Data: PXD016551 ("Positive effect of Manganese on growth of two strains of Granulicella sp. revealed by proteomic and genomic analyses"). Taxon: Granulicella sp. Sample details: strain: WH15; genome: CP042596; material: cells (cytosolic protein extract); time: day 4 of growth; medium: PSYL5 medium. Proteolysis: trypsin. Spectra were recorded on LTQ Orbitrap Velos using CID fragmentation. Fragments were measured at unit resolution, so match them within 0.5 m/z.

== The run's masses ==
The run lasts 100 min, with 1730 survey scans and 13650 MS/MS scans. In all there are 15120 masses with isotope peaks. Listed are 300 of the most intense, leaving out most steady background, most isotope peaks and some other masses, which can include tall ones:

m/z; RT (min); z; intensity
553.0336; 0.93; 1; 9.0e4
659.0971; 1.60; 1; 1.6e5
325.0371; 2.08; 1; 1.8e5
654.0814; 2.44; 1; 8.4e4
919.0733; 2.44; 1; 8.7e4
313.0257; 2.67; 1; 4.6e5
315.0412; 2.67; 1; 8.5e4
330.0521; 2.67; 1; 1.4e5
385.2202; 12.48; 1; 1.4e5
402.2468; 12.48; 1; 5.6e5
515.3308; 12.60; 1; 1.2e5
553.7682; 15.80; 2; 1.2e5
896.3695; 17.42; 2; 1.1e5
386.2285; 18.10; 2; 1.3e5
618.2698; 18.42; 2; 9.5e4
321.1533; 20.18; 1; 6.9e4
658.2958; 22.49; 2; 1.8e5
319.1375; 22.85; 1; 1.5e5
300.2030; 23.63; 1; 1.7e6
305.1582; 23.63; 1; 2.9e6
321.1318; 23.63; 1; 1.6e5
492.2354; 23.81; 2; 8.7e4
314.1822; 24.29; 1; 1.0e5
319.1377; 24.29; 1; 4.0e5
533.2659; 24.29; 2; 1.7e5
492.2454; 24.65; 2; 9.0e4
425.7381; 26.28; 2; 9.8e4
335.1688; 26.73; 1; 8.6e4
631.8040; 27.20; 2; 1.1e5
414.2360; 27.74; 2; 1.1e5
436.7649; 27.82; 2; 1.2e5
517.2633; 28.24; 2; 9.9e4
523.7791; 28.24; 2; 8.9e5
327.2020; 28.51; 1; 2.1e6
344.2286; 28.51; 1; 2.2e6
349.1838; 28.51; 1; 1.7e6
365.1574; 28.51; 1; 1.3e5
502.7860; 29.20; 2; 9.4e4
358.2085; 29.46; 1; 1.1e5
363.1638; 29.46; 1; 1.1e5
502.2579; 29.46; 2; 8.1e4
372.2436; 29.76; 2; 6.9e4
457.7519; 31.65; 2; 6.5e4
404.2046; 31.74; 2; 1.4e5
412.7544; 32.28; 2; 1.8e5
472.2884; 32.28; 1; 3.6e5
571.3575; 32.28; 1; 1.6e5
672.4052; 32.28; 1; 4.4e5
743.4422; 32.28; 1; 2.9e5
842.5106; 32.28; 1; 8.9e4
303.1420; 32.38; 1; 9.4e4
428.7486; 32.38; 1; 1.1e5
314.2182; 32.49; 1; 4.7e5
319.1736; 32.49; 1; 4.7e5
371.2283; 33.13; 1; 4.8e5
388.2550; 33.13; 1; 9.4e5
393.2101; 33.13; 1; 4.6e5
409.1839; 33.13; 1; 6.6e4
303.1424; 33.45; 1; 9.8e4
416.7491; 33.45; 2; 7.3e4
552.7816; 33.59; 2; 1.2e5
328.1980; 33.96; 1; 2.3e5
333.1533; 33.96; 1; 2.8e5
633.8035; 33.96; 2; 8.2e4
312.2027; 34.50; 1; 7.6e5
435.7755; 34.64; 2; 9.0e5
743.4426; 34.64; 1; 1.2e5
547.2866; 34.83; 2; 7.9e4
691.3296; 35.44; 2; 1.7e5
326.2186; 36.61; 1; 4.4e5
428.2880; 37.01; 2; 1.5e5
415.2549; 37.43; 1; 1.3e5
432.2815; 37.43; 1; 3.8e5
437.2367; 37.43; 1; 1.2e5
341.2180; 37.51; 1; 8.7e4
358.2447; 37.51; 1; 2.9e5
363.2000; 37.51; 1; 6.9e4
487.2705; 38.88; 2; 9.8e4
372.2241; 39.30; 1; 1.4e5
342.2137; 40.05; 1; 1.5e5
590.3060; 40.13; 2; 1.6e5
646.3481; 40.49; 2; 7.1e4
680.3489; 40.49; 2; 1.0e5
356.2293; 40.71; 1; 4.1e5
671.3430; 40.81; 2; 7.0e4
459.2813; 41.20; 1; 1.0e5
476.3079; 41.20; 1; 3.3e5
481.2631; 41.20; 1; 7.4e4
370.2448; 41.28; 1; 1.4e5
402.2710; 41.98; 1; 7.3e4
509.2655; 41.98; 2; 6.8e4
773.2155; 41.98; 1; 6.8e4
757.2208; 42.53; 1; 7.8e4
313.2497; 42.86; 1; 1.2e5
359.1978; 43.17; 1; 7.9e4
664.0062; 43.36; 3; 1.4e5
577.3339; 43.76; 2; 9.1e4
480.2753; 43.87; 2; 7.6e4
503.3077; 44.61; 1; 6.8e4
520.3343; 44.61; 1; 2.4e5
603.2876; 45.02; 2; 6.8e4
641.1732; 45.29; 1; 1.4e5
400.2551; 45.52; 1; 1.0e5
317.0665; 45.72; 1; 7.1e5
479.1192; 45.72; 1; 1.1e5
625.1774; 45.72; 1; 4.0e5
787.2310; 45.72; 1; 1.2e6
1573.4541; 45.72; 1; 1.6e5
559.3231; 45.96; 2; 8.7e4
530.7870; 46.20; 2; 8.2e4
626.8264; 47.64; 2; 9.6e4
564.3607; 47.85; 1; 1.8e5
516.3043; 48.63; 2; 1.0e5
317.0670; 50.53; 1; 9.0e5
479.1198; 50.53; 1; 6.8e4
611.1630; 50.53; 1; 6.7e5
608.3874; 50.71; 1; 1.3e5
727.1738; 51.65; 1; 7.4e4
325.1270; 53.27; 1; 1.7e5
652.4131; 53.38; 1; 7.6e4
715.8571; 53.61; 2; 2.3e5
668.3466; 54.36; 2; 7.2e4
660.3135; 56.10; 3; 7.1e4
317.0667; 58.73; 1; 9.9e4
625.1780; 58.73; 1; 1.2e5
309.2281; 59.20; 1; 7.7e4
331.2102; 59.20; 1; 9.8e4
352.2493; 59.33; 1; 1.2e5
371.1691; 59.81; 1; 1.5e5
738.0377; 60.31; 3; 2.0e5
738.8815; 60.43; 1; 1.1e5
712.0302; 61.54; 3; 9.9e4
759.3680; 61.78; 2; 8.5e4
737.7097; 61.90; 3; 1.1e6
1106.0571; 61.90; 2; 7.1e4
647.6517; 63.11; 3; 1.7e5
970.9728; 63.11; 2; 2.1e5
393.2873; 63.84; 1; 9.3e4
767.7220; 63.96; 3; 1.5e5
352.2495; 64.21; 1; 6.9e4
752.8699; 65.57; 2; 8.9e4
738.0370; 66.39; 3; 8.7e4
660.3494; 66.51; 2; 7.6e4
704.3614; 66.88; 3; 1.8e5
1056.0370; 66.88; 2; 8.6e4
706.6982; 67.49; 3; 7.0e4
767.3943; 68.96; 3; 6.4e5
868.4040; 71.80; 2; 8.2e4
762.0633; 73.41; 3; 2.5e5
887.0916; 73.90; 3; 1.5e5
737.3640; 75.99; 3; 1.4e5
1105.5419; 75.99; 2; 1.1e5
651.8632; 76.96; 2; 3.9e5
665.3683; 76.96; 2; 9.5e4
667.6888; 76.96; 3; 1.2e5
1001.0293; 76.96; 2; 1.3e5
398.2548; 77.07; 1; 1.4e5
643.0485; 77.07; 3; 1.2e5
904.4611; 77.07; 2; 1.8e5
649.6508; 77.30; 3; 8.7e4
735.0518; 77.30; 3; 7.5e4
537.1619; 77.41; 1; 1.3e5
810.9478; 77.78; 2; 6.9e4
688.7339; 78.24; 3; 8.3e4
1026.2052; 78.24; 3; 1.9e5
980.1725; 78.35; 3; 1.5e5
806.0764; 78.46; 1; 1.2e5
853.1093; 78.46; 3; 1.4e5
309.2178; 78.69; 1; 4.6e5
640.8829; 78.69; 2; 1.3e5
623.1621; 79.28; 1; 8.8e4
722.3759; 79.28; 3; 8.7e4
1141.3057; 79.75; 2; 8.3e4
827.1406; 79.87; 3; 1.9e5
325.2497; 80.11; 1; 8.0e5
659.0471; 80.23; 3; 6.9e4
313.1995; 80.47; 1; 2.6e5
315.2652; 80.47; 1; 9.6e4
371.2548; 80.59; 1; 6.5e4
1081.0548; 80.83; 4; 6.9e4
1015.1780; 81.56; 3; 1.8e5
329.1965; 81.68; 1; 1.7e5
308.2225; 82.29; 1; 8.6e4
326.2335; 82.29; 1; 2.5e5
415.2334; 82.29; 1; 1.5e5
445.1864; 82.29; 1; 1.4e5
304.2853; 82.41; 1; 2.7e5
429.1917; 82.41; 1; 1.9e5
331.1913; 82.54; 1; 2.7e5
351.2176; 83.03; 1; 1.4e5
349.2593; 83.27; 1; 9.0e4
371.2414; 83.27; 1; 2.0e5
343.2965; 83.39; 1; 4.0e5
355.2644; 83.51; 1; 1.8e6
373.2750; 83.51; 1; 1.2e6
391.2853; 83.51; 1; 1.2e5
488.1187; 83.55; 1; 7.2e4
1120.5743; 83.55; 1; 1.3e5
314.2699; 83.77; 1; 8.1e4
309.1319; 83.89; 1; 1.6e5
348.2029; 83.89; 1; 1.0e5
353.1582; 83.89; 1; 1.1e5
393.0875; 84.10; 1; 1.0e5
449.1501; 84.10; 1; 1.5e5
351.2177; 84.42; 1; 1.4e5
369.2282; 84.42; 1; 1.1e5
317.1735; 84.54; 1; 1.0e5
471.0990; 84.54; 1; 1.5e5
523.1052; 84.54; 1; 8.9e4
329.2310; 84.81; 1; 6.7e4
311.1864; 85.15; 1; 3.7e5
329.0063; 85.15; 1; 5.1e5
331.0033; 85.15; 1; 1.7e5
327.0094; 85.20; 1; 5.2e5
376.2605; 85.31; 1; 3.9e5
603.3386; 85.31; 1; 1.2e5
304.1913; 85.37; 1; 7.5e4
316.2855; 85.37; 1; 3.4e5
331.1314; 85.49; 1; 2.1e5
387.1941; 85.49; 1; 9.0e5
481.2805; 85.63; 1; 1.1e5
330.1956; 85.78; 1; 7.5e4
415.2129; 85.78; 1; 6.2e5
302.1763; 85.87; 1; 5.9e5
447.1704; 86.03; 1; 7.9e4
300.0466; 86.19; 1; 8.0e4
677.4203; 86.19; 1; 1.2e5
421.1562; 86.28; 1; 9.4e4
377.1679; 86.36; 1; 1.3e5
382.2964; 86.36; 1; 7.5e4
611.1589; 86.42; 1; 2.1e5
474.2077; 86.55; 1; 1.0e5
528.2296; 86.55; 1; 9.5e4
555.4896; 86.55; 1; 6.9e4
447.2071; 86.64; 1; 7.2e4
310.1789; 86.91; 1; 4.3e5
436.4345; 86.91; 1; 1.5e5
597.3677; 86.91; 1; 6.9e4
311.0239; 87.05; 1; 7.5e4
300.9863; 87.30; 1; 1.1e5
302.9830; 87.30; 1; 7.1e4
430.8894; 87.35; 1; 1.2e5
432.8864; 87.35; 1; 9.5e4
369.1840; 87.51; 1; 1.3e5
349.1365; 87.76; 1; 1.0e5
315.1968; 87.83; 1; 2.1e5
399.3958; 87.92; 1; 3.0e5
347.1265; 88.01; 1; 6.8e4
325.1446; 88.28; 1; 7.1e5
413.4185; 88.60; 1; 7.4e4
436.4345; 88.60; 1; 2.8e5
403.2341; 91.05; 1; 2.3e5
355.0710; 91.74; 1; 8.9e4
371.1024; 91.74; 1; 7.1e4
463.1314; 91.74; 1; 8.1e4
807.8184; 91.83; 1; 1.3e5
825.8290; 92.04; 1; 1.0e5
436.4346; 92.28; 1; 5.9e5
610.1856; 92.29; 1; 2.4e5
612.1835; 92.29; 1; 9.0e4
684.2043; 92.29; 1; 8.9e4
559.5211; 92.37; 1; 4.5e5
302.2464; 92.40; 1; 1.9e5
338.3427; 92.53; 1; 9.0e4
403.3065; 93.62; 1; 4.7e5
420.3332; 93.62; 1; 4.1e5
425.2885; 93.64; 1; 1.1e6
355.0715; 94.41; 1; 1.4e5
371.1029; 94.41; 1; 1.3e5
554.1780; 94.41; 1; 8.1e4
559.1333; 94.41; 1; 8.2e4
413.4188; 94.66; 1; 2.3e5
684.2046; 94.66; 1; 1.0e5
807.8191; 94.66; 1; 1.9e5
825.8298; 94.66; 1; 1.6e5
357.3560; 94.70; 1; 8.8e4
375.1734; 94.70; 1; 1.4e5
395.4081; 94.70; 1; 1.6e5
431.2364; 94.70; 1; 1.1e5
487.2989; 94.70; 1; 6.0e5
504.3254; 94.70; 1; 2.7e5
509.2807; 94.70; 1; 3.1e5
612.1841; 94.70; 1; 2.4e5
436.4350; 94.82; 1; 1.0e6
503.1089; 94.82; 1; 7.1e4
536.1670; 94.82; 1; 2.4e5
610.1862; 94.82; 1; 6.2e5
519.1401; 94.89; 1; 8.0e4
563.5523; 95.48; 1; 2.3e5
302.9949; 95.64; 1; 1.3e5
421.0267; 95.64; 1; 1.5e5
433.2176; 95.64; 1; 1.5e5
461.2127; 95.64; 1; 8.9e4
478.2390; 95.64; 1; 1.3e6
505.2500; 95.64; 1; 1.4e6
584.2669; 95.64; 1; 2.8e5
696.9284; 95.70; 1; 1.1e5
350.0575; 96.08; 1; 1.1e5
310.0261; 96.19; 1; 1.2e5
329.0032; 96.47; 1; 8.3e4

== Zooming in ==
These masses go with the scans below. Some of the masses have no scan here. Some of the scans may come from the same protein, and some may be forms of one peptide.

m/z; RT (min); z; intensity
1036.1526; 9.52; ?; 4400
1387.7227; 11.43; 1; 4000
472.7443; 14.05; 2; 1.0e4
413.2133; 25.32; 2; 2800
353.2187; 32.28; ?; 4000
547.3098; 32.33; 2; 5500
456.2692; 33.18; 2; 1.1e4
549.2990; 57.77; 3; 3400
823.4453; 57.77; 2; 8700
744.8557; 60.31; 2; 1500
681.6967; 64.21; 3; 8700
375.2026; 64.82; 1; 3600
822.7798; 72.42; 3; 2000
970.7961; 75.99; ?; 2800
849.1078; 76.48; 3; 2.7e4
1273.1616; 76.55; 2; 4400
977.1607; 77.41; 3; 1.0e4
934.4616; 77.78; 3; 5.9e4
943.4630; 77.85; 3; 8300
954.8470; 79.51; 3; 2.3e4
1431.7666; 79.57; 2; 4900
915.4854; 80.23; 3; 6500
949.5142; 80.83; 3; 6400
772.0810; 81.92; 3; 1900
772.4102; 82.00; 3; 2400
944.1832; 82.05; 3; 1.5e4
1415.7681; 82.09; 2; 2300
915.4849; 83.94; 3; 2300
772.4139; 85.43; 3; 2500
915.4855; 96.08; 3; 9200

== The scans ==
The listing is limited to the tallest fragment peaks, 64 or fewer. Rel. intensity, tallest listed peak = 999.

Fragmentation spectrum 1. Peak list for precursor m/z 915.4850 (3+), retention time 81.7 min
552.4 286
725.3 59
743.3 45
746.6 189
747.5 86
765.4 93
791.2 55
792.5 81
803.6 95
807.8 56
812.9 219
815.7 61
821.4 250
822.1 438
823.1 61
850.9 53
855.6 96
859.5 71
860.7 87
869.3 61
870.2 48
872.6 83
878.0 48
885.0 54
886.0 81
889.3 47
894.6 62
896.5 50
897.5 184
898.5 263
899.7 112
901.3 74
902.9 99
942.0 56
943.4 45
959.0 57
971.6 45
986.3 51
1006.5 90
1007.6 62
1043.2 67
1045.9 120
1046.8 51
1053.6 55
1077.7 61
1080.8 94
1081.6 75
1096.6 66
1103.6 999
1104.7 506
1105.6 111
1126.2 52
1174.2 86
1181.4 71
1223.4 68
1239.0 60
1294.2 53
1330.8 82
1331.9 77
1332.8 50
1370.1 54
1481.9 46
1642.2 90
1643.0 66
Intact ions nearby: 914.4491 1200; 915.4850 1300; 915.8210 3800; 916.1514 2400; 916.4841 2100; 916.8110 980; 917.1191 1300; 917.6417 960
Marked peaks: none
Proposed peptide: unknown

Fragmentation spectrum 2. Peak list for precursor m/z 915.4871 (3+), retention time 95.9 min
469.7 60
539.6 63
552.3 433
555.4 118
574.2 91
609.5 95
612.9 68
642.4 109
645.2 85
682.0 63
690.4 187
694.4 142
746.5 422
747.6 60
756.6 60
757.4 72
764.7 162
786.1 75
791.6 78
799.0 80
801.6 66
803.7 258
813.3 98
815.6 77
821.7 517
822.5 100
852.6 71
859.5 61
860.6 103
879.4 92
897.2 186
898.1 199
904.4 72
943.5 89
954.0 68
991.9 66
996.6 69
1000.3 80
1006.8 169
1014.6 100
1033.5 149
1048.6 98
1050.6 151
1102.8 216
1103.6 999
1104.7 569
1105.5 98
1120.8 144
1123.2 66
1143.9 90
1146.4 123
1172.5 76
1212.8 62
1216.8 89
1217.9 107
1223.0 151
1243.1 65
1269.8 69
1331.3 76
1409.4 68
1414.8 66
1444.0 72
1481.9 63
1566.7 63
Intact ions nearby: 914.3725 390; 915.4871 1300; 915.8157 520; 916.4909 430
Marked peaks: y11²⁺ 552.3 | b5 555.4 | y6 574.2 | b6 642.4 | y7 645.2 | y8 746.5 | y8+i 747.6 | b15²⁺ 821.7 | y9 859.5 | b17²⁺ 943.5 | b18²⁺ 1000.3 | b19²⁺ 1050.6 | y11 1103.6 | y11+i 1104.7 | b21²⁺ 1143.9 | b11 1172.5 | y12 or y23²⁺ 1216.8 | b23²⁺ 1223.0 | b13 1414.8 | y14 1444.0
Proposed peptide: AKIELSTAQE[Methyl]SEINLPFITADASGPK, probability 45%; alternatively AKIELSTAQESE[Methyl]INLPFITADASGPK, probability 15%; alternatively AKIE[Methyl]LSTAQESEINLPFITADASGPK, probability 15%
Source protein: Chaperone protein DnaK (dnaK, A0A7W7ZFR0, Granulicella aggregans), if the peptide is right

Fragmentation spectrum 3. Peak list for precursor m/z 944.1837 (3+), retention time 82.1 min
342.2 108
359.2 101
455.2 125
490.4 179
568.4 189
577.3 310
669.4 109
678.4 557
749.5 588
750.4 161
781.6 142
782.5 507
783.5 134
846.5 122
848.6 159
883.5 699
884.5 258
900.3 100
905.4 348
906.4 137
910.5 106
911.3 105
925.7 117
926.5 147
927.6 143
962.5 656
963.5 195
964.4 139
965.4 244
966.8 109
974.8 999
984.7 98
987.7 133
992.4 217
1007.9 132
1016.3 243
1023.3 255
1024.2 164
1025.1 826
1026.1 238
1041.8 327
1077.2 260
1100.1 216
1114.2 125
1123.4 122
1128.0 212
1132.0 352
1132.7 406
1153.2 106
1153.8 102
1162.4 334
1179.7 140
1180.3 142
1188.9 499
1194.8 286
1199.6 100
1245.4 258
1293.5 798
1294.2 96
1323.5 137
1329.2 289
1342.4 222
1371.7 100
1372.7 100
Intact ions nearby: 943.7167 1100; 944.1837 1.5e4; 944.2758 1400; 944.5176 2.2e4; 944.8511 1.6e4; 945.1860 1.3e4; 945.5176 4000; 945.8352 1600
Marked peaks: b3 342.2 | b4 455.2 | b5 568.4 | y5 577.3 | y6 678.4 | y7 749.5 | y7+i 750.4 | b7 782.5 | b7+i 783.5 | y8 848.6 | b8 883.5 | b8+i 884.5 | y9 905.4 | y9+i 906.4 | y10 962.5 | y19²⁺ 974.8 | b19²⁺ 992.4 | y20²⁺ 1025.1 | b20²⁺ 1041.8 | b21²⁺ 1077.2 | b22²⁺ 1128.0 | y22²⁺ 1132.0 | y23-H2O²⁺ 1179.7 | y23²⁺ 1188.9 | b11 1194.8 | y24²⁺ 1245.4
Proposed peptide: DLLLLDVTPLTLSIETMGGVATGMITR, probability 99%
Source protein: a variant or close relative of Chaperone protein DnaK (dnaK, A0A7W7ZFR0, Granulicella aggregans)

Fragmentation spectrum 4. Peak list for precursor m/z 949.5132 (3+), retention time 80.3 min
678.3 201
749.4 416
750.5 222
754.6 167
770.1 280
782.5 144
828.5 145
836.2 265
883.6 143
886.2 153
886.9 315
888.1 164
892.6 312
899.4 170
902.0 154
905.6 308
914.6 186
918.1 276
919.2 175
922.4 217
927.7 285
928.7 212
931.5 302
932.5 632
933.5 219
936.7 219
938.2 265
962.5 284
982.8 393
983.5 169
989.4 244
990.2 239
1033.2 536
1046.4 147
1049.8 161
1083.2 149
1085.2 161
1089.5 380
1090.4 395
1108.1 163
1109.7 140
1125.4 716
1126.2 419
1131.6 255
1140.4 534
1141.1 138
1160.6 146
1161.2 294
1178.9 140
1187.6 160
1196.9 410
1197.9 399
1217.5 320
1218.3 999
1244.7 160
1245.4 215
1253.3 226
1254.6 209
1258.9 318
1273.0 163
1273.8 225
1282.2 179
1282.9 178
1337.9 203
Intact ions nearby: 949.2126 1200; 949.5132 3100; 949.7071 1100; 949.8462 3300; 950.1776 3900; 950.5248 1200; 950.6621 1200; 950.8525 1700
Compared with scan 3, the neutral mass is about 15.99 Da heavier. Shared peaks include that scan's b7, b8, y6, y7, y9 and y10. Shifted by that mass, divided by the ion's charge: that scan's b20²⁺ to 1049.8, b21²⁺ to 1085.2, y19²⁺ to 982.8, y20²⁺ to 1033.2, y22²⁺ to 1140.4.
Marked peaks: y6 678.3 | y7 749.4 | y7+i 750.5 | b14²⁺ or a7 754.6 | b7 782.5 | b8 883.6 | y9 905.6 | y10 962.5 | y19²⁺ 982.8 | y20²⁺ 1033.2 | b20²⁺ 1049.8 | b21²⁺ 1085.2 | y11 1109.7 | y22²⁺ 1140.4 | y23²⁺ 1196.9 | y24²⁺ 1253.3
Proposed peptide: DLLLLDVTPLTLSIETM[Oxidation]GGVATGMITR, probability 90%
Source protein: a variant or close relative of Chaperone protein DnaK (dnaK, A0A7W7ZFR0, Granulicella aggregans)

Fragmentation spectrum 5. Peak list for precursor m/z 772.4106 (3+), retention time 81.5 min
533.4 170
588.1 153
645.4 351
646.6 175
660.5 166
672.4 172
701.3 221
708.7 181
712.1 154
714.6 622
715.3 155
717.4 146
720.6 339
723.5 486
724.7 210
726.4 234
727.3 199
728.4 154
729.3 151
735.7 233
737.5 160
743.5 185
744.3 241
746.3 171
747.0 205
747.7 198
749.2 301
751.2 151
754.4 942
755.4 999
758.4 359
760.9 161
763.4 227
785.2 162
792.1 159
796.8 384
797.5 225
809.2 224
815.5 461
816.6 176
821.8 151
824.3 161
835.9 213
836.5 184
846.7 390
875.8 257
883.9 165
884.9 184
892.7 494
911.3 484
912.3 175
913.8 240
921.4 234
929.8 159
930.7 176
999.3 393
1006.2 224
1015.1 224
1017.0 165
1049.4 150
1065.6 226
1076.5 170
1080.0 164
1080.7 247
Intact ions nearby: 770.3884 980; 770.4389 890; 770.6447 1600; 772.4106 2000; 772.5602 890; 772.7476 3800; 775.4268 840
Marked peaks: y6 645.4 | y6+i 646.6 | b7 723.5 | b14²⁺ 751.2 | y7 758.4 | y15²⁺ 796.8 | y8 815.5 | y8+i 816.6 | y16²⁺ 846.7 | b17²⁺ 892.7 | y17²⁺ 911.3 | y9 930.7 | b19²⁺ 999.3
Proposed peptide: GVPQIEVTFDIDAN[Deamidated]GILNVTAK, probability 80%
Source protein: Chaperone protein DnaK (dnaK, A0A7W7ZFR0, Granulicella aggregans), if the peptide is right

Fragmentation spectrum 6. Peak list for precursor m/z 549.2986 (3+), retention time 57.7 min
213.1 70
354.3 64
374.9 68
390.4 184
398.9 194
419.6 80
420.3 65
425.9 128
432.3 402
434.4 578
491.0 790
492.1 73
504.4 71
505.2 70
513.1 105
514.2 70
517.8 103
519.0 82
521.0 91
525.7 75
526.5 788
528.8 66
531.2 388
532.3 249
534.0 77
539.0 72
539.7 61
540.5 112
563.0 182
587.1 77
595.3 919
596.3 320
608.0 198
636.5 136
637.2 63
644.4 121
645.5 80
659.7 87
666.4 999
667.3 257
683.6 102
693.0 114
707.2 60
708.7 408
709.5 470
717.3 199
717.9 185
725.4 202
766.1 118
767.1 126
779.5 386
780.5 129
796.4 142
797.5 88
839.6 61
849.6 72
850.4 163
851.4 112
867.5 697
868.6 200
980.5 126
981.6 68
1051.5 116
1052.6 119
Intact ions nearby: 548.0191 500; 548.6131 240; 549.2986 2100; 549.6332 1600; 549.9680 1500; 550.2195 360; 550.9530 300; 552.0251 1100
Marked peaks: b2 213.1 | b8²⁺ 398.9 | y8²⁺ 425.9 | y4 432.3 | b9²⁺ 434.4 | b10²⁺ 491.0 | b11²⁺ 526.5 | y5 595.3 | y5+i 596.3 | b12²⁺ 608.0 | b13²⁺ 636.5 | b6-NH3 637.2 | y6 666.4 | y6+i 667.3 | b14²⁺ 693.0 | y14²⁺ 717.3 | b7 725.4 | y15²⁺ 767.1 | y7 779.5 | y7+i 780.5 | b8 796.4 | b8+i 797.5 | y8 850.4 | y8+i 851.4 | b9 867.5 | b9+i 868.6 | b10 980.5 | b10+i 981.6 | b11 1051.5
Proposed peptide: IVNEPTAAALAYGLDK, probability 90%; alternatively LVNEPTAAALAYGLDK, probability 10%
Source protein: Chaperone protein DnaK (dnaK, A0A7W7ZFR0, Granulicella aggregans)

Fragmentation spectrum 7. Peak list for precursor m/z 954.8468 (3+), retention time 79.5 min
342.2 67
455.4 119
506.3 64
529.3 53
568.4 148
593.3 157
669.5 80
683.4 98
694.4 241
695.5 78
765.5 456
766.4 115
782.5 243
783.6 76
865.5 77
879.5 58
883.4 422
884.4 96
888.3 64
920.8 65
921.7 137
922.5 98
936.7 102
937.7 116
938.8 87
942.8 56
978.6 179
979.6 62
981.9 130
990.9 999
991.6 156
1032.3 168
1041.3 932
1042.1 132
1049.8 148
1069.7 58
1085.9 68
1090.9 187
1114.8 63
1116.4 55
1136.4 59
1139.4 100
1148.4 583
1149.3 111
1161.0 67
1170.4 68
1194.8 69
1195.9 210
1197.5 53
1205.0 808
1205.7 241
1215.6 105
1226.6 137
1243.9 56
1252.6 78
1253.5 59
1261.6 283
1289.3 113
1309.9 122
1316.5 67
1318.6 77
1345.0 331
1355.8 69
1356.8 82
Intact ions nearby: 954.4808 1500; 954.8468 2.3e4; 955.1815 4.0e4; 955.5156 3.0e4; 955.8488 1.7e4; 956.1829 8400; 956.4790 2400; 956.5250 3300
Compared with scan 4, this peptide measures about 16.00 Da heavier. Recurring here: that scan's b7, b8 and b20²⁺. Shifted by that mass, divided by the ion's charge: that scan's y6 to 694.4, y7 to 765.5, y10 to 978.6, y19²⁺ to 990.9, y20²⁺ to 1041.3.
Marked peaks: b3 342.2 | b4 455.4 | b5 568.4 | y5 593.3 | y13-H2O²⁺ 669.5 | b6 683.4 | y6 694.4 | y6+i 695.5 | y7 765.5 | y7+i 766.4 | b7 782.5 | b7+i 783.6 | b8-H2O 865.5 | b8 883.4 | b8+i 884.4 | y10 978.6 | y10+i 979.6 | y19²⁺ 990.9 | y20-H2O²⁺ 1032.3 | y20²⁺ 1041.3 | b20²⁺ 1049.8 | y21²⁺ 1090.9 | y22²⁺ 1148.4 | b11 1194.8 | y23-H2O²⁺ 1195.9 | y23²⁺ 1205.0 | y12 1226.6 | y24²⁺ 1261.6 | b26²⁺ 1345.0 | y13 1355.8
Proposed peptide: DLLLLDVTPLTLSIETM[Oxidation]GGVATGM[Oxidation]ITR, probability 99%
Source protein: a variant or close relative of Chaperone protein DnaK (dnaK, A0A7W7ZFR0, Granulicella aggregans)

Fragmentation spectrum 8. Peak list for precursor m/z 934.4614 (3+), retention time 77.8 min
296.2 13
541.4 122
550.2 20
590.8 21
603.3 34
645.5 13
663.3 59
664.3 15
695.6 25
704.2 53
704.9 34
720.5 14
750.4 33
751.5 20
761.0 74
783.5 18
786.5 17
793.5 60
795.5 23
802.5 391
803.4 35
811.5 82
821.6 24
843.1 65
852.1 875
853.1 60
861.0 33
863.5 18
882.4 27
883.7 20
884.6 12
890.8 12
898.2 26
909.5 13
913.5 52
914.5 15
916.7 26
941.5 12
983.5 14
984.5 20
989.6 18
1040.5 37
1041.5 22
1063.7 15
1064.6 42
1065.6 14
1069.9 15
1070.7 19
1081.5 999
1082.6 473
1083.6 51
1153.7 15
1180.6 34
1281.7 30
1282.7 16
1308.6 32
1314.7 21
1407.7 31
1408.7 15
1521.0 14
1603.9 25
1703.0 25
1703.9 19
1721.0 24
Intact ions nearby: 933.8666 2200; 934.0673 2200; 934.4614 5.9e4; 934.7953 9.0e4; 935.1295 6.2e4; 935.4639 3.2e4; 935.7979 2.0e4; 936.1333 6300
Marked peaks: y9²⁺ 541.4 | b5 550.2 | y10²⁺ 590.8 | y5 603.3 | b6 663.3 | b6+i 664.3 | b14-H2O²⁺ 695.6 | y6 750.4 | y6+i 751.5 | b15²⁺ 761.0 | a8 793.5 | b16-H2O²⁺ 802.5 | b16²⁺ 811.5 | b8 821.6 | b17-H2O²⁺ 852.1 | b17²⁺ 861.0 | y16²⁺ 898.2 | y7 913.5 | y7+i 914.5 | y8 984.5 | y9-NH3 1064.6 | y9-NH3+i 1065.6 | y9 1081.5 | y9+i 1082.6 | y10 1180.6 | y11 1281.7 | y11+i 1282.7 | b13 1308.6 | b14 1407.7 | b14+i 1408.7 | b16-H2O 1603.9 | b17-H2O 1703.0 | b17-H2O+i 1703.9 | b17 1721.0
Proposed peptide: AAEDYLGTSVTEAVITVPAYFNDAQR, probability 99%
Source protein: a variant or close relative of Chaperone protein DnaK (dnaK, A0A7W7ZFR0, Granulicella aggregans)

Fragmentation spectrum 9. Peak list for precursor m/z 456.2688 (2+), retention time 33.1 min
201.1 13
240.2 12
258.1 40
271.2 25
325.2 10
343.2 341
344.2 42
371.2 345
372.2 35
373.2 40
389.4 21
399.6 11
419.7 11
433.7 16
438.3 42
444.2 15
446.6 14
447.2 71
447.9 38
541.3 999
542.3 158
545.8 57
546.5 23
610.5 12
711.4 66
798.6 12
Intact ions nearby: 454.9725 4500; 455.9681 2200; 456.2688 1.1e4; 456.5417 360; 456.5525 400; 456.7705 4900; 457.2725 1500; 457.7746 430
Marked peaks: b2 201.1 | b3 258.1 | y5²⁺ 271.2 | y3 343.2 | b4 371.2 | b4+i 372.2 | prec-H2O²⁺ 447.2 | y5 541.3 | y5+i 542.3 | y7 711.4
Proposed peptide: LSGIPTAPR, probability 99%
Source protein: a variant or close relative of Chaperone protein DnaK (dnaK, A0A7W7ZFR0, Granulicella aggregans)

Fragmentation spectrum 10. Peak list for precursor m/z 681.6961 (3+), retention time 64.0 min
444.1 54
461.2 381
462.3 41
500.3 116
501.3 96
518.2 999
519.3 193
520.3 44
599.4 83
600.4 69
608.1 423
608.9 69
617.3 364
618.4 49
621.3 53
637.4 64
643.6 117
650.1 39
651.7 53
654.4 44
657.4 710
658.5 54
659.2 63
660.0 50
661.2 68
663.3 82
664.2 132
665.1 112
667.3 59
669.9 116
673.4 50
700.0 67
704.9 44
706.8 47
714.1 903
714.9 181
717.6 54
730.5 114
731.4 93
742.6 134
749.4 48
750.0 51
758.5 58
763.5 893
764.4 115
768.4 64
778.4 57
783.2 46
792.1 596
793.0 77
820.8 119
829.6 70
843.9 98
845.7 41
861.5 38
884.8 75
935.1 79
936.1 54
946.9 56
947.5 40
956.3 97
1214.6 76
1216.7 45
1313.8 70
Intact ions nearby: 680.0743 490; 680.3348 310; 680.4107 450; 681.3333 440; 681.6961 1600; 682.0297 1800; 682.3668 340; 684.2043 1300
Marked peaks: y4 461.2 | y4+i 462.3 | y5-H2O 500.3 | y5 518.2 | y5+i 519.3 | b12²⁺ 608.1 | y6 617.3 | y6+i 618.4 | y12²⁺ or y19³⁺ 643.6 | b13²⁺ 657.4 | b14²⁺ 714.1 | y7 730.5 | b8 758.5 | b15²⁺ 763.5 | b16²⁺ 792.1 | b17²⁺ 820.8 | y8 829.6 | y16²⁺ 843.9 | b19²⁺ 935.1 | b12 1214.6 | b13 1313.8
Proposed peptide: DAGIDASKIDEVVLVGGQTR, probability 99%
Source protein: Chaperone protein DnaK (dnaK, A0A7W7ZFR0, Granulicella aggregans)

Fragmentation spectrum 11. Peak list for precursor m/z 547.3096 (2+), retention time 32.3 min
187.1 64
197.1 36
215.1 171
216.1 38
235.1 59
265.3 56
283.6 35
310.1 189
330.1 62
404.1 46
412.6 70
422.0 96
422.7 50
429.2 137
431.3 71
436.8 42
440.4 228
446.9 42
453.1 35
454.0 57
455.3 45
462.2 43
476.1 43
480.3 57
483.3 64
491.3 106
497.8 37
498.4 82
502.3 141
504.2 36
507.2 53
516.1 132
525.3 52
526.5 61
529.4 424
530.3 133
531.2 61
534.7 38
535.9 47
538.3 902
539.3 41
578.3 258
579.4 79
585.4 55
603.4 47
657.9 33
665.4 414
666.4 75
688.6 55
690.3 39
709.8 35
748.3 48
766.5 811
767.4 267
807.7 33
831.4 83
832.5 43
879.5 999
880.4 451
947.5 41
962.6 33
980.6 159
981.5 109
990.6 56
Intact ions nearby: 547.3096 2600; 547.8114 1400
Marked peaks: a2 187.1 | b2-H2O 197.1 | b2 215.1 | b3-H2O 310.1 | y3-NH3 330.1 | y4 404.1 | b4 429.2 | y9²⁺ 440.4 | y5 491.3 | b5-H2O 498.4 | prec-H2O²⁺ 538.3 | y6 578.3 | y6+i 579.4 | b6-H2O 585.4 | b6 603.4 | y7 665.4 | y7+i 666.4 | b7 690.3 | y8 766.5 | y8+i 767.4 | y9 879.5 | y9+i 880.4 | b10 947.5 | y10-H2O 962.6 | y10 980.6 | y10+i 981.5
Proposed peptide: ITITSSSGLSK, probability 99%
Source protein: Chaperone protein DnaK (dnaK, A0A7W7ZFR0, Granulicella aggregans)

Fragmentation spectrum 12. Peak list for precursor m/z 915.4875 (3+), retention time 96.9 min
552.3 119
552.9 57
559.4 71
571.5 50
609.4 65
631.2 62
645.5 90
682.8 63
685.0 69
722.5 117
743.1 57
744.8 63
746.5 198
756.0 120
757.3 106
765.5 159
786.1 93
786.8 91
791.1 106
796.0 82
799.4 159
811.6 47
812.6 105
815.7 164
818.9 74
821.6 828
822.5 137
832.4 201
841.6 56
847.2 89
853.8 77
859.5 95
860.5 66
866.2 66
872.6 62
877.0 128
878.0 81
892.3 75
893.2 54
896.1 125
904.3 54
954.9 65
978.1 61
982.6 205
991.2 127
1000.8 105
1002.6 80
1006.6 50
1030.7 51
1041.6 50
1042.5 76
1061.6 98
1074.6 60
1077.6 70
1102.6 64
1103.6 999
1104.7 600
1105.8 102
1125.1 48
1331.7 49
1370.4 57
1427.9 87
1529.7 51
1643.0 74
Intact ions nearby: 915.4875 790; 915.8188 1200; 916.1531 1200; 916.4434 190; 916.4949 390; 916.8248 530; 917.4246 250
Marked peaks: b5-NH3 or y11²⁺ 552.3 | y7 645.5 | y14²⁺ 722.5 | y8 746.5 | b14-H2O²⁺ 756.0 | b7 757.3 | y15²⁺ 786.8 | b8-NH3 811.6 | b15-H2O²⁺ 812.6 | b15²⁺ 821.6 | y9-H2O 841.6 | y9 859.5 | y9+i 860.5 | b18-H2O²⁺ 991.2 | y10 1006.6 | b19-H2O²⁺ 1041.6 | y11 1103.6 | y11+i 1104.7
Proposed peptide: AKIE[Methyl]LSTAQESEINLPFITADASGPK, probability 15%; alternatively AKIELSTAQE[Methyl]SEINLPFITADASGPK, probability 10%; alternatively AKIELSTAQESE[Methyl]INLPFITADASGPK, probability 5%
Source protein: Chaperone protein DnaK (dnaK, A0A7W7ZFR0, Granulicella aggregans), if the peptide is right

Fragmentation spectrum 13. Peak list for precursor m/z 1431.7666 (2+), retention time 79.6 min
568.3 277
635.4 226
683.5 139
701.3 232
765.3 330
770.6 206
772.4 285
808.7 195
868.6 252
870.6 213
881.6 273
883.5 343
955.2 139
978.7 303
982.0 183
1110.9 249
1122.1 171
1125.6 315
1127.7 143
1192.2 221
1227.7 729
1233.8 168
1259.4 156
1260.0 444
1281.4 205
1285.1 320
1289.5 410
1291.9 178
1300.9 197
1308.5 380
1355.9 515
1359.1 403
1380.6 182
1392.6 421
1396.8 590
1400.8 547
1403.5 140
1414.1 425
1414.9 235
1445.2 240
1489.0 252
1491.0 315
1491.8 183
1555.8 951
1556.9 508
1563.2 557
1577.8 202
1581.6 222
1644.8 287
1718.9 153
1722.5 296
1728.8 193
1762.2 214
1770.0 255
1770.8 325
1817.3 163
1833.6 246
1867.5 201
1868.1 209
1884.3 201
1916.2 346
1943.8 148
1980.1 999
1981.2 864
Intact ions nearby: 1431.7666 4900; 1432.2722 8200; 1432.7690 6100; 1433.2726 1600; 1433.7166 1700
Same neutral mass as scan 7, at another charge and at about the same time. Recurring here: scan 7's b5, b6, b8, y7, y10 and y13.
Marked peaks: b5 568.3 | b6 683.5 | y7 765.3 | b8 883.5 | y10 978.7 | y11 1125.6 | y13 1355.9 | y15 1555.8 | y15+i 1556.9 | y17 1770.0 | y17+i 1770.8 | y19 1980.1 | y19+i 1981.2
Proposed peptide: DLLLLDVTPLTLSIETM[Oxidation]GGVATGM[Oxidation]ITR, probability 90%
Source protein: a variant or close relative of Chaperone protein DnaK (dnaK, A0A7W7ZFR0, Granulicella aggregans)

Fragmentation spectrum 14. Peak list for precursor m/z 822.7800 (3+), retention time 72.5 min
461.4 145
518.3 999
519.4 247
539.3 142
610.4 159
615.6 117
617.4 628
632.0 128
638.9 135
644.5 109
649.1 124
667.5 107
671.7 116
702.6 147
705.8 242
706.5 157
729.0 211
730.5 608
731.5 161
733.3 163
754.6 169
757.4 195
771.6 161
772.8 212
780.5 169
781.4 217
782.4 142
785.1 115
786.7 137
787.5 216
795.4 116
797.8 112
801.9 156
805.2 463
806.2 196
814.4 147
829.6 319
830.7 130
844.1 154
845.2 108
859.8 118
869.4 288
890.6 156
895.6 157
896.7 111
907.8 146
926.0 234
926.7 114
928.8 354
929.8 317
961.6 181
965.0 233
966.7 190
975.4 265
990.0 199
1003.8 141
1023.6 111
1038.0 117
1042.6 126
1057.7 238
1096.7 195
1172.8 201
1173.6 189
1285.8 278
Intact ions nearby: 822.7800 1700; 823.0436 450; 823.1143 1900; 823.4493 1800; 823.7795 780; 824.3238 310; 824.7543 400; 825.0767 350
Against scan 10, the neutral mass is about 423.25 Da heavier. The peaks in common include that scan's y4, y5, y6, y7, y8 and y16²⁺. Shifted by that mass, divided by the ion's charge: scan 10's b15²⁺ to 975.4 (b19²⁺ here), b16²⁺ to 1003.8 (b20²⁺ here).
Marked peaks: y4 461.4 | y5 518.3 | y5+i 519.4 | b5 539.3 | b6 610.4 | y6 617.4 | b7 667.5 | b14²⁺ 705.8 | y7 730.5 | y7+i 731.5 | b8 780.5 | y15²⁺ 786.7 | y8 829.6 | y8+i 830.7 | y16²⁺ 844.1 | b9 895.6 | b9+i 896.7 | y9 or y18²⁺ 928.8 | b19²⁺ 975.4 | b20²⁺ 1003.8 | y10 1057.7 | y11 1172.8 | y12 1285.8
Proposed peptide: [Gln->pyro-Glu]-QALKDAGIDASKIDEVVLVGGQTR, probability 99%
Source protein: Chaperone protein DnaK (dnaK, A0A7W7ZFR0, Granulicella aggregans)

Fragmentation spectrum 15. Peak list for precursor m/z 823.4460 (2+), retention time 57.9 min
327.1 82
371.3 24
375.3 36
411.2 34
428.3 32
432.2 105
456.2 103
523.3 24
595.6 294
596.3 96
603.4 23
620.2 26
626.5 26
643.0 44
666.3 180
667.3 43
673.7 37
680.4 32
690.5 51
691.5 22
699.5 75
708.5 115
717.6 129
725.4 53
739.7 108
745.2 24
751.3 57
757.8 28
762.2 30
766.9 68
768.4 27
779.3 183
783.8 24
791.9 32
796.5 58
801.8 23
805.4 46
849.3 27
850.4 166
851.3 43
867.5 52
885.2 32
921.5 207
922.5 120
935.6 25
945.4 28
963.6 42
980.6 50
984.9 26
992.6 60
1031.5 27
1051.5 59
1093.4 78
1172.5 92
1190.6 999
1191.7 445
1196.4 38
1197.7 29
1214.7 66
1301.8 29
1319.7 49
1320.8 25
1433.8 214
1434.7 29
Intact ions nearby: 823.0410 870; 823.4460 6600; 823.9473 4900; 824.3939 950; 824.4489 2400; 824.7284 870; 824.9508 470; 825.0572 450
Same neutral mass as scan 6, at another charge and at about the same time. The peaks in common include that scan's b9, b10, b11, y4, y6, y8, y14²⁺ and y15²⁺.
Marked peaks: b3 327.1 | y3 375.3 | a4 428.3 | y4 432.2 | b4 456.2 | y12²⁺ 596.3 | a6 626.5 | y6 666.3 | y6+i 667.3 | b7-NH3 or y14-H2O²⁺ 708.5 | y14²⁺ 717.6 | b7 725.4 | y15²⁺ 766.9 | a8 768.4 | y7 or b8-NH3 779.3 | b8 796.5 | y8 850.4 | y8+i 851.3 | b9 867.5 | y9 921.5 | y9+i 922.5 | b10-NH3 963.6 | b10 980.6 | y10 992.6 | b11 1051.5 | y12 1190.6 | y12+i 1191.7 | b12-NH3 1197.7 | b12 1214.7 | y13-H2O 1301.8 | y13 1319.7 | y13+i 1320.8 | y14 1433.8 | y14+i 1434.7
Proposed peptide: IVNEPTAAALAYGLDK, probability 90%; alternatively LVNEPTAAALAYGLDK, probability 10%
Source protein: Chaperone protein DnaK (dnaK, A0A7W7ZFR0, Granulicella aggregans)

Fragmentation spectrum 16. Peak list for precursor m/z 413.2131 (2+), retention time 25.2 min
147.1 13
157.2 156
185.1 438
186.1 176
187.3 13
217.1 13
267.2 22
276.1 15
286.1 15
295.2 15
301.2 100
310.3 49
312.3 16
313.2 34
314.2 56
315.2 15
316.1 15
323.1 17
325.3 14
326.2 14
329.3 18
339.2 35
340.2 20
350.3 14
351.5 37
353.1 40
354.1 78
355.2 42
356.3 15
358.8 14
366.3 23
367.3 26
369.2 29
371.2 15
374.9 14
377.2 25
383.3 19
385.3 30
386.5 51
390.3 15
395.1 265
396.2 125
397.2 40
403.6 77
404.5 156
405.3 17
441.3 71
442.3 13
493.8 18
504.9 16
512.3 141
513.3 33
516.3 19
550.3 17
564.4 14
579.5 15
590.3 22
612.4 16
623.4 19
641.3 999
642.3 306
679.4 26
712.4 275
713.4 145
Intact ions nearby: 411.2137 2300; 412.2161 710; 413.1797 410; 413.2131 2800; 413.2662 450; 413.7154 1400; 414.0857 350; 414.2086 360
Marked peaks: a2 157.2 | b2 185.1 | y2 310.3 | b3 314.2 | b4-H2O 367.3 | b4 385.3 | prec-H2O²⁺ 404.5 | y3 441.3 | y3+i 442.3 | y4 512.3 | y4+i 513.3 | y5 641.3 | y5+i 642.3 | b6 679.4 | y6 712.4 | y6+i 713.4
Proposed peptide: LAEAMYK, probability 99%
Source protein: a variant or close relative of Chaperone protein DnaK (dnaK, A0A7W7ZFR0, Granulicella aggregans)

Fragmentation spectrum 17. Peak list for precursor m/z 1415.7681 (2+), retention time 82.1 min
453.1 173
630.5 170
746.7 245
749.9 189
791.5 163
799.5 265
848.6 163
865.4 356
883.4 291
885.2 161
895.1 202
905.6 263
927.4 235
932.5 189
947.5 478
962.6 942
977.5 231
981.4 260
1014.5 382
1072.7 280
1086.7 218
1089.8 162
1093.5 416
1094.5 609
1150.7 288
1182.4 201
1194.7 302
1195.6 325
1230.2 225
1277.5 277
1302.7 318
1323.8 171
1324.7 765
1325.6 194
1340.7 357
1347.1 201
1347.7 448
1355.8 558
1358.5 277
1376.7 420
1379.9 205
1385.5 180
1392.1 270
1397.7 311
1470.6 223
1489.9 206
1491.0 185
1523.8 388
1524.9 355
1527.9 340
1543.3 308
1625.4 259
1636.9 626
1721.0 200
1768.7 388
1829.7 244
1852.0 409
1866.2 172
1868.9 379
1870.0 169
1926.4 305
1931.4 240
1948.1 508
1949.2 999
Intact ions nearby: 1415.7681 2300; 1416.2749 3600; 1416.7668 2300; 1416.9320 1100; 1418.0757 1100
Same neutral mass as scan 3, at another charge and at about the same time. Recurring here: that scan's b8, y8, y9 and y10.
Marked peaks: y8 848.6 | b8-H2O 865.4 | b8 883.4 | y9 905.6 | y10 962.6 | y11 1093.5 | y12 or b11 1194.7 | y13 1323.8 | y26²⁺ 1358.5 | b14-H2O 1489.9 | b14-H2O+i 1491.0 | y15 1523.8 | y15+i 1524.9 | y16 or b15 1636.9 | y17-NH3 or b16-NH3 1721.0 | b17 1868.9 | b17+i 1870.0 | y19 1948.1
Proposed peptide: DLLLLDVTPLTLSIETMGGVATGMITR, probability 90%
Source protein: a variant or close relative of Chaperone protein DnaK (dnaK, A0A7W7ZFR0, Granulicella aggregans)

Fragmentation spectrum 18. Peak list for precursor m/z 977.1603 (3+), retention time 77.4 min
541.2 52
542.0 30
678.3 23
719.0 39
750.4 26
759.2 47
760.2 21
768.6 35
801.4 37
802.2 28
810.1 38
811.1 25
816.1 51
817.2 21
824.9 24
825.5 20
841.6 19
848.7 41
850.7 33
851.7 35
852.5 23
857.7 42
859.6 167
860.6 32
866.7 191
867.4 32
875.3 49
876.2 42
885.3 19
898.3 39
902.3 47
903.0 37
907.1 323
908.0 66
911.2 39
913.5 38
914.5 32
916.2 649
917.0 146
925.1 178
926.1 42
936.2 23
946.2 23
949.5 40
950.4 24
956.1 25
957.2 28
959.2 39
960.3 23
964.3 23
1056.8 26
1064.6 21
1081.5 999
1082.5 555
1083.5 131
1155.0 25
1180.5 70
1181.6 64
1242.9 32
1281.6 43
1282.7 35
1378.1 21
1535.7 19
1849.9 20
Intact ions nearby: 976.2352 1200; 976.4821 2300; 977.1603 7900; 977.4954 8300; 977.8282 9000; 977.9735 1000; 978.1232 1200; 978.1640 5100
Relative to scan 8, this peptide measures about 128.10 Da heavier. Recurring here: scan 8's y6, y7, y9, y9²⁺, y10 and y11. Shifted by that mass, divided by the ion's charge: scan 8's b5 to 678.3 (b6 here), b8 to 949.5 (b9 here), b14 to 1535.7 (b15 here), b15²⁺ to 824.9 (b16²⁺ here), b17²⁺ to 925.1 (b18²⁺ here).
Marked peaks: y9²⁺ 541.2 | b6 678.3 | b14²⁺ 719.0 | y6 750.4 | b15²⁺ 768.6 | b16²⁺ 824.9 | b17-H2O²⁺ 866.7 | y7 913.5 | b18-H2O²⁺ 916.2 | b18²⁺ 925.1 | b9 949.5 | b9+i 950.4 | y9-NH3 1064.6 | y9 1081.5 | y9+i 1082.5 | y10 1180.5 | y10+i 1181.6 | y11 1281.6 | y11+i 1282.7 | b26²⁺ 1378.1 | b15 1535.7
Proposed peptide: KAAEDYLGTSVTEAVITVPAYFNDAQR, probability 90%
Source protein: a variant or close relative of Chaperone protein DnaK (dnaK, A0A7W7ZFR0, Granulicella aggregans)

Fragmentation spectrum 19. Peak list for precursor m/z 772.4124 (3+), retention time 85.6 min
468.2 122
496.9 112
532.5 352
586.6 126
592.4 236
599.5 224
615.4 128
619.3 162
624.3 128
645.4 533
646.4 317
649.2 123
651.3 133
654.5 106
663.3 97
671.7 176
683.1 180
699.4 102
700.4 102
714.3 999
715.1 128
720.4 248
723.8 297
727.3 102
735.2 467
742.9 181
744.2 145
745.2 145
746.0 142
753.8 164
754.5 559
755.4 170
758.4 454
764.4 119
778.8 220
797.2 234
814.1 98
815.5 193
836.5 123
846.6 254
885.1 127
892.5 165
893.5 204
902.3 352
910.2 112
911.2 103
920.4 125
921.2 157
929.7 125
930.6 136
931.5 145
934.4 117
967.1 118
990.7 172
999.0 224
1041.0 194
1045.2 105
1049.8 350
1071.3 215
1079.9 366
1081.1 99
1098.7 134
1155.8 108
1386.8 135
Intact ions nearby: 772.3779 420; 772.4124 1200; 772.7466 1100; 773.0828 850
Marked peaks: y5 532.5 | y12²⁺ 615.4 | b6 624.3 | y6 645.4 | y7 758.4 | y15²⁺ 797.2 | y8 815.5 | y16²⁺ 846.6 | b17²⁺ 892.5 | y9 930.6 | b19²⁺ 999.0 | b20²⁺ 1049.8 | y20²⁺ 1079.9
Proposed peptide: GVPQIEVTFDIDAN[Deamidated]GILNVTAK, probability 85%
Source protein: Chaperone protein DnaK (dnaK, A0A7W7ZFR0, Granulicella aggregans)

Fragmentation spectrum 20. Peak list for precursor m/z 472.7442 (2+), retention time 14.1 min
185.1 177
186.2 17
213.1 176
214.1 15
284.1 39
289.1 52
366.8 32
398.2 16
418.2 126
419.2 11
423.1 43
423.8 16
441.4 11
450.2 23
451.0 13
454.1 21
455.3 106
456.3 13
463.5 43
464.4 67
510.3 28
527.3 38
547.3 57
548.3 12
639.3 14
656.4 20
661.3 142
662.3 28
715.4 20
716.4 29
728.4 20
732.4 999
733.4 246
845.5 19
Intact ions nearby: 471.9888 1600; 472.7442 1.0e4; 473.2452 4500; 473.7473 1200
Marked peaks: a2 185.1 | b2 213.1 | b3 284.1 | y3 289.1 | y7²⁺ 366.8 | b4 398.2 | y4 418.2 | y4+i 419.2 | b5-NH3 510.3 | b5 527.3 | y5 547.3 | y5+i 548.3 | y6 661.3 | y6+i 662.3 | y7 732.4 | y7+i 733.4
Proposed peptide: VIANEEGGR, probability 99%
Source protein: Chaperone protein DnaK (dnaK, A0A7W7ZFR0, Granulicella aggregans)

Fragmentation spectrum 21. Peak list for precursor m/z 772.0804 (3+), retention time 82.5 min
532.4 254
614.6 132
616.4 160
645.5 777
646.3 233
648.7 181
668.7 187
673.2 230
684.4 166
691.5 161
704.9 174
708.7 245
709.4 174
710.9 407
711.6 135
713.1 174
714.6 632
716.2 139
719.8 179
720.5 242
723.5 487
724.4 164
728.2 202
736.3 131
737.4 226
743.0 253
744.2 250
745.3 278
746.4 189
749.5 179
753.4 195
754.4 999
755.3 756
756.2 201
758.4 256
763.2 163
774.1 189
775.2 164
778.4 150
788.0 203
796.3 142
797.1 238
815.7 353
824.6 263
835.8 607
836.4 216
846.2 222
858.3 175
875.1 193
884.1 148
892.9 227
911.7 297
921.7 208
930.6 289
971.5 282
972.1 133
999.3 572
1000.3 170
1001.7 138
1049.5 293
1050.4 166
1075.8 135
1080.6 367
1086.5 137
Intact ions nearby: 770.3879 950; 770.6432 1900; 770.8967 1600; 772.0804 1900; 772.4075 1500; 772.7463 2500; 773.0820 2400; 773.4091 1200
Relative to scan 19, this peptide measures about 1.00 Da lighter. Shared peaks include scan 19's y5, y6, y8 and y16²⁺.
Marked peaks: y5 532.4 | y6 645.5 | y6+i 646.3 | b7 723.5 | b7+i 724.4 | y8 815.7 | b8 824.6 | b16²⁺ 835.8 | y16²⁺ 846.2
Proposed peptide: GVPQIEVTFDIDANGILNVTAK, probability 85%
Source protein: Chaperone protein DnaK (dnaK, A0A7W7ZFR0, Granulicella aggregans)

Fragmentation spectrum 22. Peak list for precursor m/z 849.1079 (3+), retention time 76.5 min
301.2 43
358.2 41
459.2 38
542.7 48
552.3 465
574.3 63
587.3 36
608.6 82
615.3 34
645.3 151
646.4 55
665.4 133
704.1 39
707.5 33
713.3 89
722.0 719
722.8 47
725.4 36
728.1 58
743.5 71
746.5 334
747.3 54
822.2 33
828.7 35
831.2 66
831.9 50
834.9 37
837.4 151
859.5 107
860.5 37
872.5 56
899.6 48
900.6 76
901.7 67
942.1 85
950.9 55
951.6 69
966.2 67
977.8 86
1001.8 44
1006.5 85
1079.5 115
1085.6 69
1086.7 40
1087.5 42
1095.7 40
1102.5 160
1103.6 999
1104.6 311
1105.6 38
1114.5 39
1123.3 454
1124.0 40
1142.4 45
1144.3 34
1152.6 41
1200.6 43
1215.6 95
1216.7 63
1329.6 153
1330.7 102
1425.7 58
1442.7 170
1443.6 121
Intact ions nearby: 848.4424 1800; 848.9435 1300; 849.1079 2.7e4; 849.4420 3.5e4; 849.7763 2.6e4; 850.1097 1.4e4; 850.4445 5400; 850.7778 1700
Marked peaks: y3 301.2 | y5 459.2 | y11²⁺ 552.3 | y6 574.3 | a6 587.3 | y12²⁺ or b11²⁺ 608.6 | b6 615.3 | y7 645.3 | y7+i 646.4 | b12²⁺ 665.4 | b13²⁺ 722.0 | b7-H2O 725.4 | b7 743.5 | y8 746.5 | y8+i 747.3 | b15-H2O²⁺ 834.9 | y16²⁺ 837.4 | y9 859.5 | y9+i 860.5 | b8 872.5 | b16²⁺ 900.6 | b17-H2O²⁺ 942.1 | b17²⁺ 950.9 | y18²⁺ 966.2 | y10 1006.5 | b20²⁺ 1079.5 | y21²⁺ 1095.7 | b10 1102.5 | y11 1103.6 | y11+i 1104.6 | b21²⁺ 1123.3 | b11 1215.6 | b12 1329.6 | b13 1442.7 | b13+i 1443.6
Proposed peptide: IELSTAQESE[Methyl]INLPFITADASGPK, probability 80%
Source protein: Chaperone protein DnaK (dnaK, A0A7W7ZFR0, Granulicella aggregans), if the peptide is right

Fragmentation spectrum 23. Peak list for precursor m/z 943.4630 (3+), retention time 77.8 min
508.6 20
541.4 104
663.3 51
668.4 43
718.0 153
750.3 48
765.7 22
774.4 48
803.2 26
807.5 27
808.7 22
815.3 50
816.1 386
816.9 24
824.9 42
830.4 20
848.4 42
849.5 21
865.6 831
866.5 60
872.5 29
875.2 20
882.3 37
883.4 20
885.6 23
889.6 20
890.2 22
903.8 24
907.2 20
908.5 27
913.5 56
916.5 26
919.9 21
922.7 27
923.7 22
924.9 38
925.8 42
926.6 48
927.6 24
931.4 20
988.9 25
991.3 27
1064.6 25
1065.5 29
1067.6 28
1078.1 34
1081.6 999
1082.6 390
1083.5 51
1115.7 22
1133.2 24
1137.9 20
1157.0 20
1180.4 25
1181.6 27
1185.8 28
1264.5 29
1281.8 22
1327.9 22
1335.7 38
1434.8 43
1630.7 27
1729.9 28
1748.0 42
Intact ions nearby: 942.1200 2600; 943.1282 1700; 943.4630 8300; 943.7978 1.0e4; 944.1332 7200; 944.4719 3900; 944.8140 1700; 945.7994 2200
Marked peaks: y9²⁺ 541.4 | b6 663.3 | b13²⁺ 668.4 | b14²⁺ 718.0 | y6 750.3 | b16-H2O²⁺ 816.1 | b16²⁺ 824.9 | b8-H2O 830.4 | b8 848.4 | b8+i 849.5 | b17-H2O²⁺ 865.6 | y7 913.5 | y9 1081.6 | y9+i 1082.6 | y11 1281.8 | b25²⁺ 1327.9 | b13 1335.7 | b14 1434.8 | b17-H2O 1729.9 | b17 1748.0
Proposed peptide: AAEDYLGQSVTEAVITVPAYFNDAQR, probability 90%
Source protein: Chaperone protein DnaK (dnaK, A0A7W7ZFR0, Granulicella aggregans)

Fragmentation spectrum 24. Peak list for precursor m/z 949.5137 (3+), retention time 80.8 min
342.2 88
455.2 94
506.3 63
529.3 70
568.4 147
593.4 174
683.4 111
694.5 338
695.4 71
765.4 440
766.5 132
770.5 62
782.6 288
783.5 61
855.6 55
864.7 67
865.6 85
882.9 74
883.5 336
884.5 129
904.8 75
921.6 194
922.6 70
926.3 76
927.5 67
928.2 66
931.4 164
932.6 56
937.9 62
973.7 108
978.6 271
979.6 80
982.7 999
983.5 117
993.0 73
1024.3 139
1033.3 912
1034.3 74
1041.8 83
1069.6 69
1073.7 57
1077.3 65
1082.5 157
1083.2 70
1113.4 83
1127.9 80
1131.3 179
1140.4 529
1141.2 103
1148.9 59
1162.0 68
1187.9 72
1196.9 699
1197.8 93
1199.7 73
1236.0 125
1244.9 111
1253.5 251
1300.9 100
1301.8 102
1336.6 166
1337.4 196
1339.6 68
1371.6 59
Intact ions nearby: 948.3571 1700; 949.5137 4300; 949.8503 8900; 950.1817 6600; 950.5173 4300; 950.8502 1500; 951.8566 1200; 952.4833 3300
Same precursor as scan 4 and at about the same time. A modification may sit on another residue here, which would move the fragments between the two sites. Shared peaks include scan 4's b7, b8, y19²⁺, y20²⁺, y22²⁺, y23²⁺ and y24²⁺.
Marked peaks: b3 342.2 | b4 455.2 | b5 568.4 | y5 593.4 | b6 683.4 | y6 694.5 | y6+i 695.4 | y7 765.4 | y7+i 766.5 | y15²⁺ 770.5 | b7 782.6 | b7+i 783.5 | a8 855.6 | y8 864.7 | b8-H2O 865.6 | b8 883.5 | b8+i 884.5 | y9 921.6 | y9+i 922.6 | y19-H2O²⁺ 973.7 | y10 978.6 | y10+i 979.6 | y19²⁺ 982.7 | y20-H2O²⁺ 1024.3 | y20²⁺ 1033.3 | b20²⁺ 1041.8 | y21-H2O²⁺ 1073.7 | b21²⁺ 1077.3 | y21²⁺ 1082.5 | b22²⁺ 1127.9 | y22-H2O²⁺ 1131.3 | y22²⁺ 1140.4 | y23²⁺ 1196.9 | y24²⁺ 1253.5 | y25-H2O²⁺ 1300.9 | b26²⁺ 1336.6 | y13 1339.6
Proposed peptide: DLLLLDVTPLTLSIETMGGVATGM[Oxidation]ITR, probability 99%
Source protein: a variant or close relative of Chaperone protein DnaK (dnaK, A0A7W7ZFR0, Granulicella aggregans)

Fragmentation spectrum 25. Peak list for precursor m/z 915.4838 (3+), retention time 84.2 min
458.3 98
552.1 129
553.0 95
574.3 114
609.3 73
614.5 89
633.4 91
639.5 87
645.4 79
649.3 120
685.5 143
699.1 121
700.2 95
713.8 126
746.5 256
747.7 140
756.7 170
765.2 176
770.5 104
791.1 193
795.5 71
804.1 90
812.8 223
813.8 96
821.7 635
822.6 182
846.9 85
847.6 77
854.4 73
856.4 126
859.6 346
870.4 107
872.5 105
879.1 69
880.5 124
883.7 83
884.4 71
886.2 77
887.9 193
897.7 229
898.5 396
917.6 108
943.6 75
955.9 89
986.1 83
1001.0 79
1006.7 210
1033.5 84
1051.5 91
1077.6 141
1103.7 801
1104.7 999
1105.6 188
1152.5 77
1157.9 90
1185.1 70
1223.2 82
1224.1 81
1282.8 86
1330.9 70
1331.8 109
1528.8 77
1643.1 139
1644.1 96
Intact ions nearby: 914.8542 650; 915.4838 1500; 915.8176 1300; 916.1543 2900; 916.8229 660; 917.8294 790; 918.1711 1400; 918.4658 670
Marked peaks: y6 574.3 | y12²⁺ 609.3 | a6 614.5 | y7 645.4 | b13-H2O²⁺ 699.1 | y8 746.5 | y8+i 747.7 | b14²⁺ 765.2 | b15-H2O²⁺ 812.8 | b15²⁺ 821.7 | y9 859.6 | b16²⁺ 870.4 | b17²⁺ 943.6 | y10 1006.7 | y11 1103.7 | y22²⁺ 1152.5 | y13 1330.9 | b14 1528.8
Proposed peptide: AKIELSTAQESE[Methyl]INLPFITADASGPK, probability 15%; alternatively AKIELSTAQE[Methyl]SEINLPFITADASGPK, probability 15%; alternatively AKIE[Methyl]LSTAQESEINLPFITADASGPK, probability 10%
Source protein: Chaperone protein DnaK (dnaK, A0A7W7ZFR0, Granulicella aggregans), if the peptide is right

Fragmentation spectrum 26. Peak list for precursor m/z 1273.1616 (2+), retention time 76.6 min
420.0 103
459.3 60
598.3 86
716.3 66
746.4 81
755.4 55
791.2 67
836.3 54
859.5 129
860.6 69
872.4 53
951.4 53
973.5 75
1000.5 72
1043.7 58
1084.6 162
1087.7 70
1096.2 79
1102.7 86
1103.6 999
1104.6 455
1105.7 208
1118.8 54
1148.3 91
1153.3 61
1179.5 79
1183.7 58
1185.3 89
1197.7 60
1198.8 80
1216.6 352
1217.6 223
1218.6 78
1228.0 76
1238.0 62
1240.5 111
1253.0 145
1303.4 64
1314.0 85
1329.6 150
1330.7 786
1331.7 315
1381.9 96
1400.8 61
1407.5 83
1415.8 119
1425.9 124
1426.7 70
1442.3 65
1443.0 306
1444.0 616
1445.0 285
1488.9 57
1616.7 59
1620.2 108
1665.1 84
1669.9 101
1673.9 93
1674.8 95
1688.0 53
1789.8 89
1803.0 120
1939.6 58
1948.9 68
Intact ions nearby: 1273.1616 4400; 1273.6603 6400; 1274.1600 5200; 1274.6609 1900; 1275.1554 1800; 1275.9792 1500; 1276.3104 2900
Marked peaks: y5 459.3 | y8 746.4 | y9 859.5 | y9+i 860.6 | b8 872.4 | b10-H2O 1084.6 | b10 1102.7 | y11 1103.6 | y11+i 1104.6 | b11-H2O 1197.7 | y12 1216.6 | y12+i 1217.6 | b12 1329.6 | y13 1330.7 | y13+i 1331.7 | b13 1443.0 | y14 1444.0 | y14+i 1445.0 | b15-NH3 1669.9 | y16 1673.9 | y16+i 1674.8 | y17 1803.0
Proposed peptide: IELSTAQESE[Methyl]INLPFITADASGPK, probability 35%
Source protein: Chaperone protein DnaK (dnaK, A0A7W7ZFR0, Granulicella aggregans), if the peptide is right

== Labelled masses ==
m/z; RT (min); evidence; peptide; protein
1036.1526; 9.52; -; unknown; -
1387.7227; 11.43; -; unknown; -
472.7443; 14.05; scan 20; VIANEEGGR; dnaK
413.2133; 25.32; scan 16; LAEAMYK; a variant or close relative of dnaK
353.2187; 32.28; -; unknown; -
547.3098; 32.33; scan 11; ITITSSSGLSK; dnaK
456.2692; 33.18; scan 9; LSGIPTAPR; a variant or close relative of dnaK
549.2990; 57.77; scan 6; IVNEPTAAALAYGLDK; dnaK
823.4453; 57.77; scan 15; IVNEPTAAALAYGLDK; dnaK
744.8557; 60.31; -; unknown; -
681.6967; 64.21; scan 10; DAGIDASKIDEVVLVGGQTR; dnaK
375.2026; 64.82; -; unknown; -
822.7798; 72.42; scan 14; [Gln->pyro-Glu]-QALKDAGIDASKIDEVVLVGGQTR; dnaK
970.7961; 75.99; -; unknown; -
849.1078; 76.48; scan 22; IELSTAQESE[Methyl]INLPFITADASGPK (uncertain); dnaK, if the peptide is right
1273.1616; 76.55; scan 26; IELSTAQESE[Methyl]INLPFITADASGPK (only a guess); dnaK, if the peptide is right
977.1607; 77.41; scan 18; KAAEDYLGTSVTEAVITVPAYFNDAQR; a variant or close relative of dnaK
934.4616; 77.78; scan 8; AAEDYLGTSVTEAVITVPAYFNDAQR; a variant or close relative of dnaK
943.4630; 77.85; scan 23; AAEDYLGQSVTEAVITVPAYFNDAQR; dnaK
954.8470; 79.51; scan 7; DLLLLDVTPLTLSIETM[Oxidation]GGVATGM[Oxidation]ITR; a variant or close relative of dnaK
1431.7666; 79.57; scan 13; DLLLLDVTPLTLSIETM[Oxidation]GGVATGM[Oxidation]ITR; a variant or close relative of dnaK
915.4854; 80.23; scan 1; unknown; -
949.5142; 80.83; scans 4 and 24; DLLLLDVTPLTLSIETMGGVATGM[Oxidation]ITR; a variant or close relative of dnaK
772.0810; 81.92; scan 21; GVPQIEVTFDIDANGILNVTAK; dnaK
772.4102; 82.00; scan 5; GVPQIEVTFDIDAN[Deamidated]GILNVTAK (uncertain); dnaK, if the peptide is right
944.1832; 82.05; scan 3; DLLLLDVTPLTLSIETMGGVATGMITR; a variant or close relative of dnaK
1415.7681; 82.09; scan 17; DLLLLDVTPLTLSIETMGGVATGMITR; a variant or close relative of dnaK
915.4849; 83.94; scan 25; AKIELSTAQESE[Methyl]INLPFITADASGPK (only a guess); dnaK, if the peptide is right
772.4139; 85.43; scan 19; GVPQIEVTFDIDAN[Deamidated]GILNVTAK; dnaK
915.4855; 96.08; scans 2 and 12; AKIELSTAQE[Methyl]SEINLPFITADASGPK (only a guess); dnaK, if the peptide is right

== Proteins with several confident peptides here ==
- Scans 3, 4, 6, 7, 8, 9, 10, 11, 13, 14, 15, 16, 17, 18, 19, 20, 21, 23 and 24: 12 peptides of Chaperone protein DnaK (dnaK, A0A7W7ZFR0, Granulicella aggregans) or of its close relatives. Scans 2, 5, 12, 22, 25 and 26 may belong here too.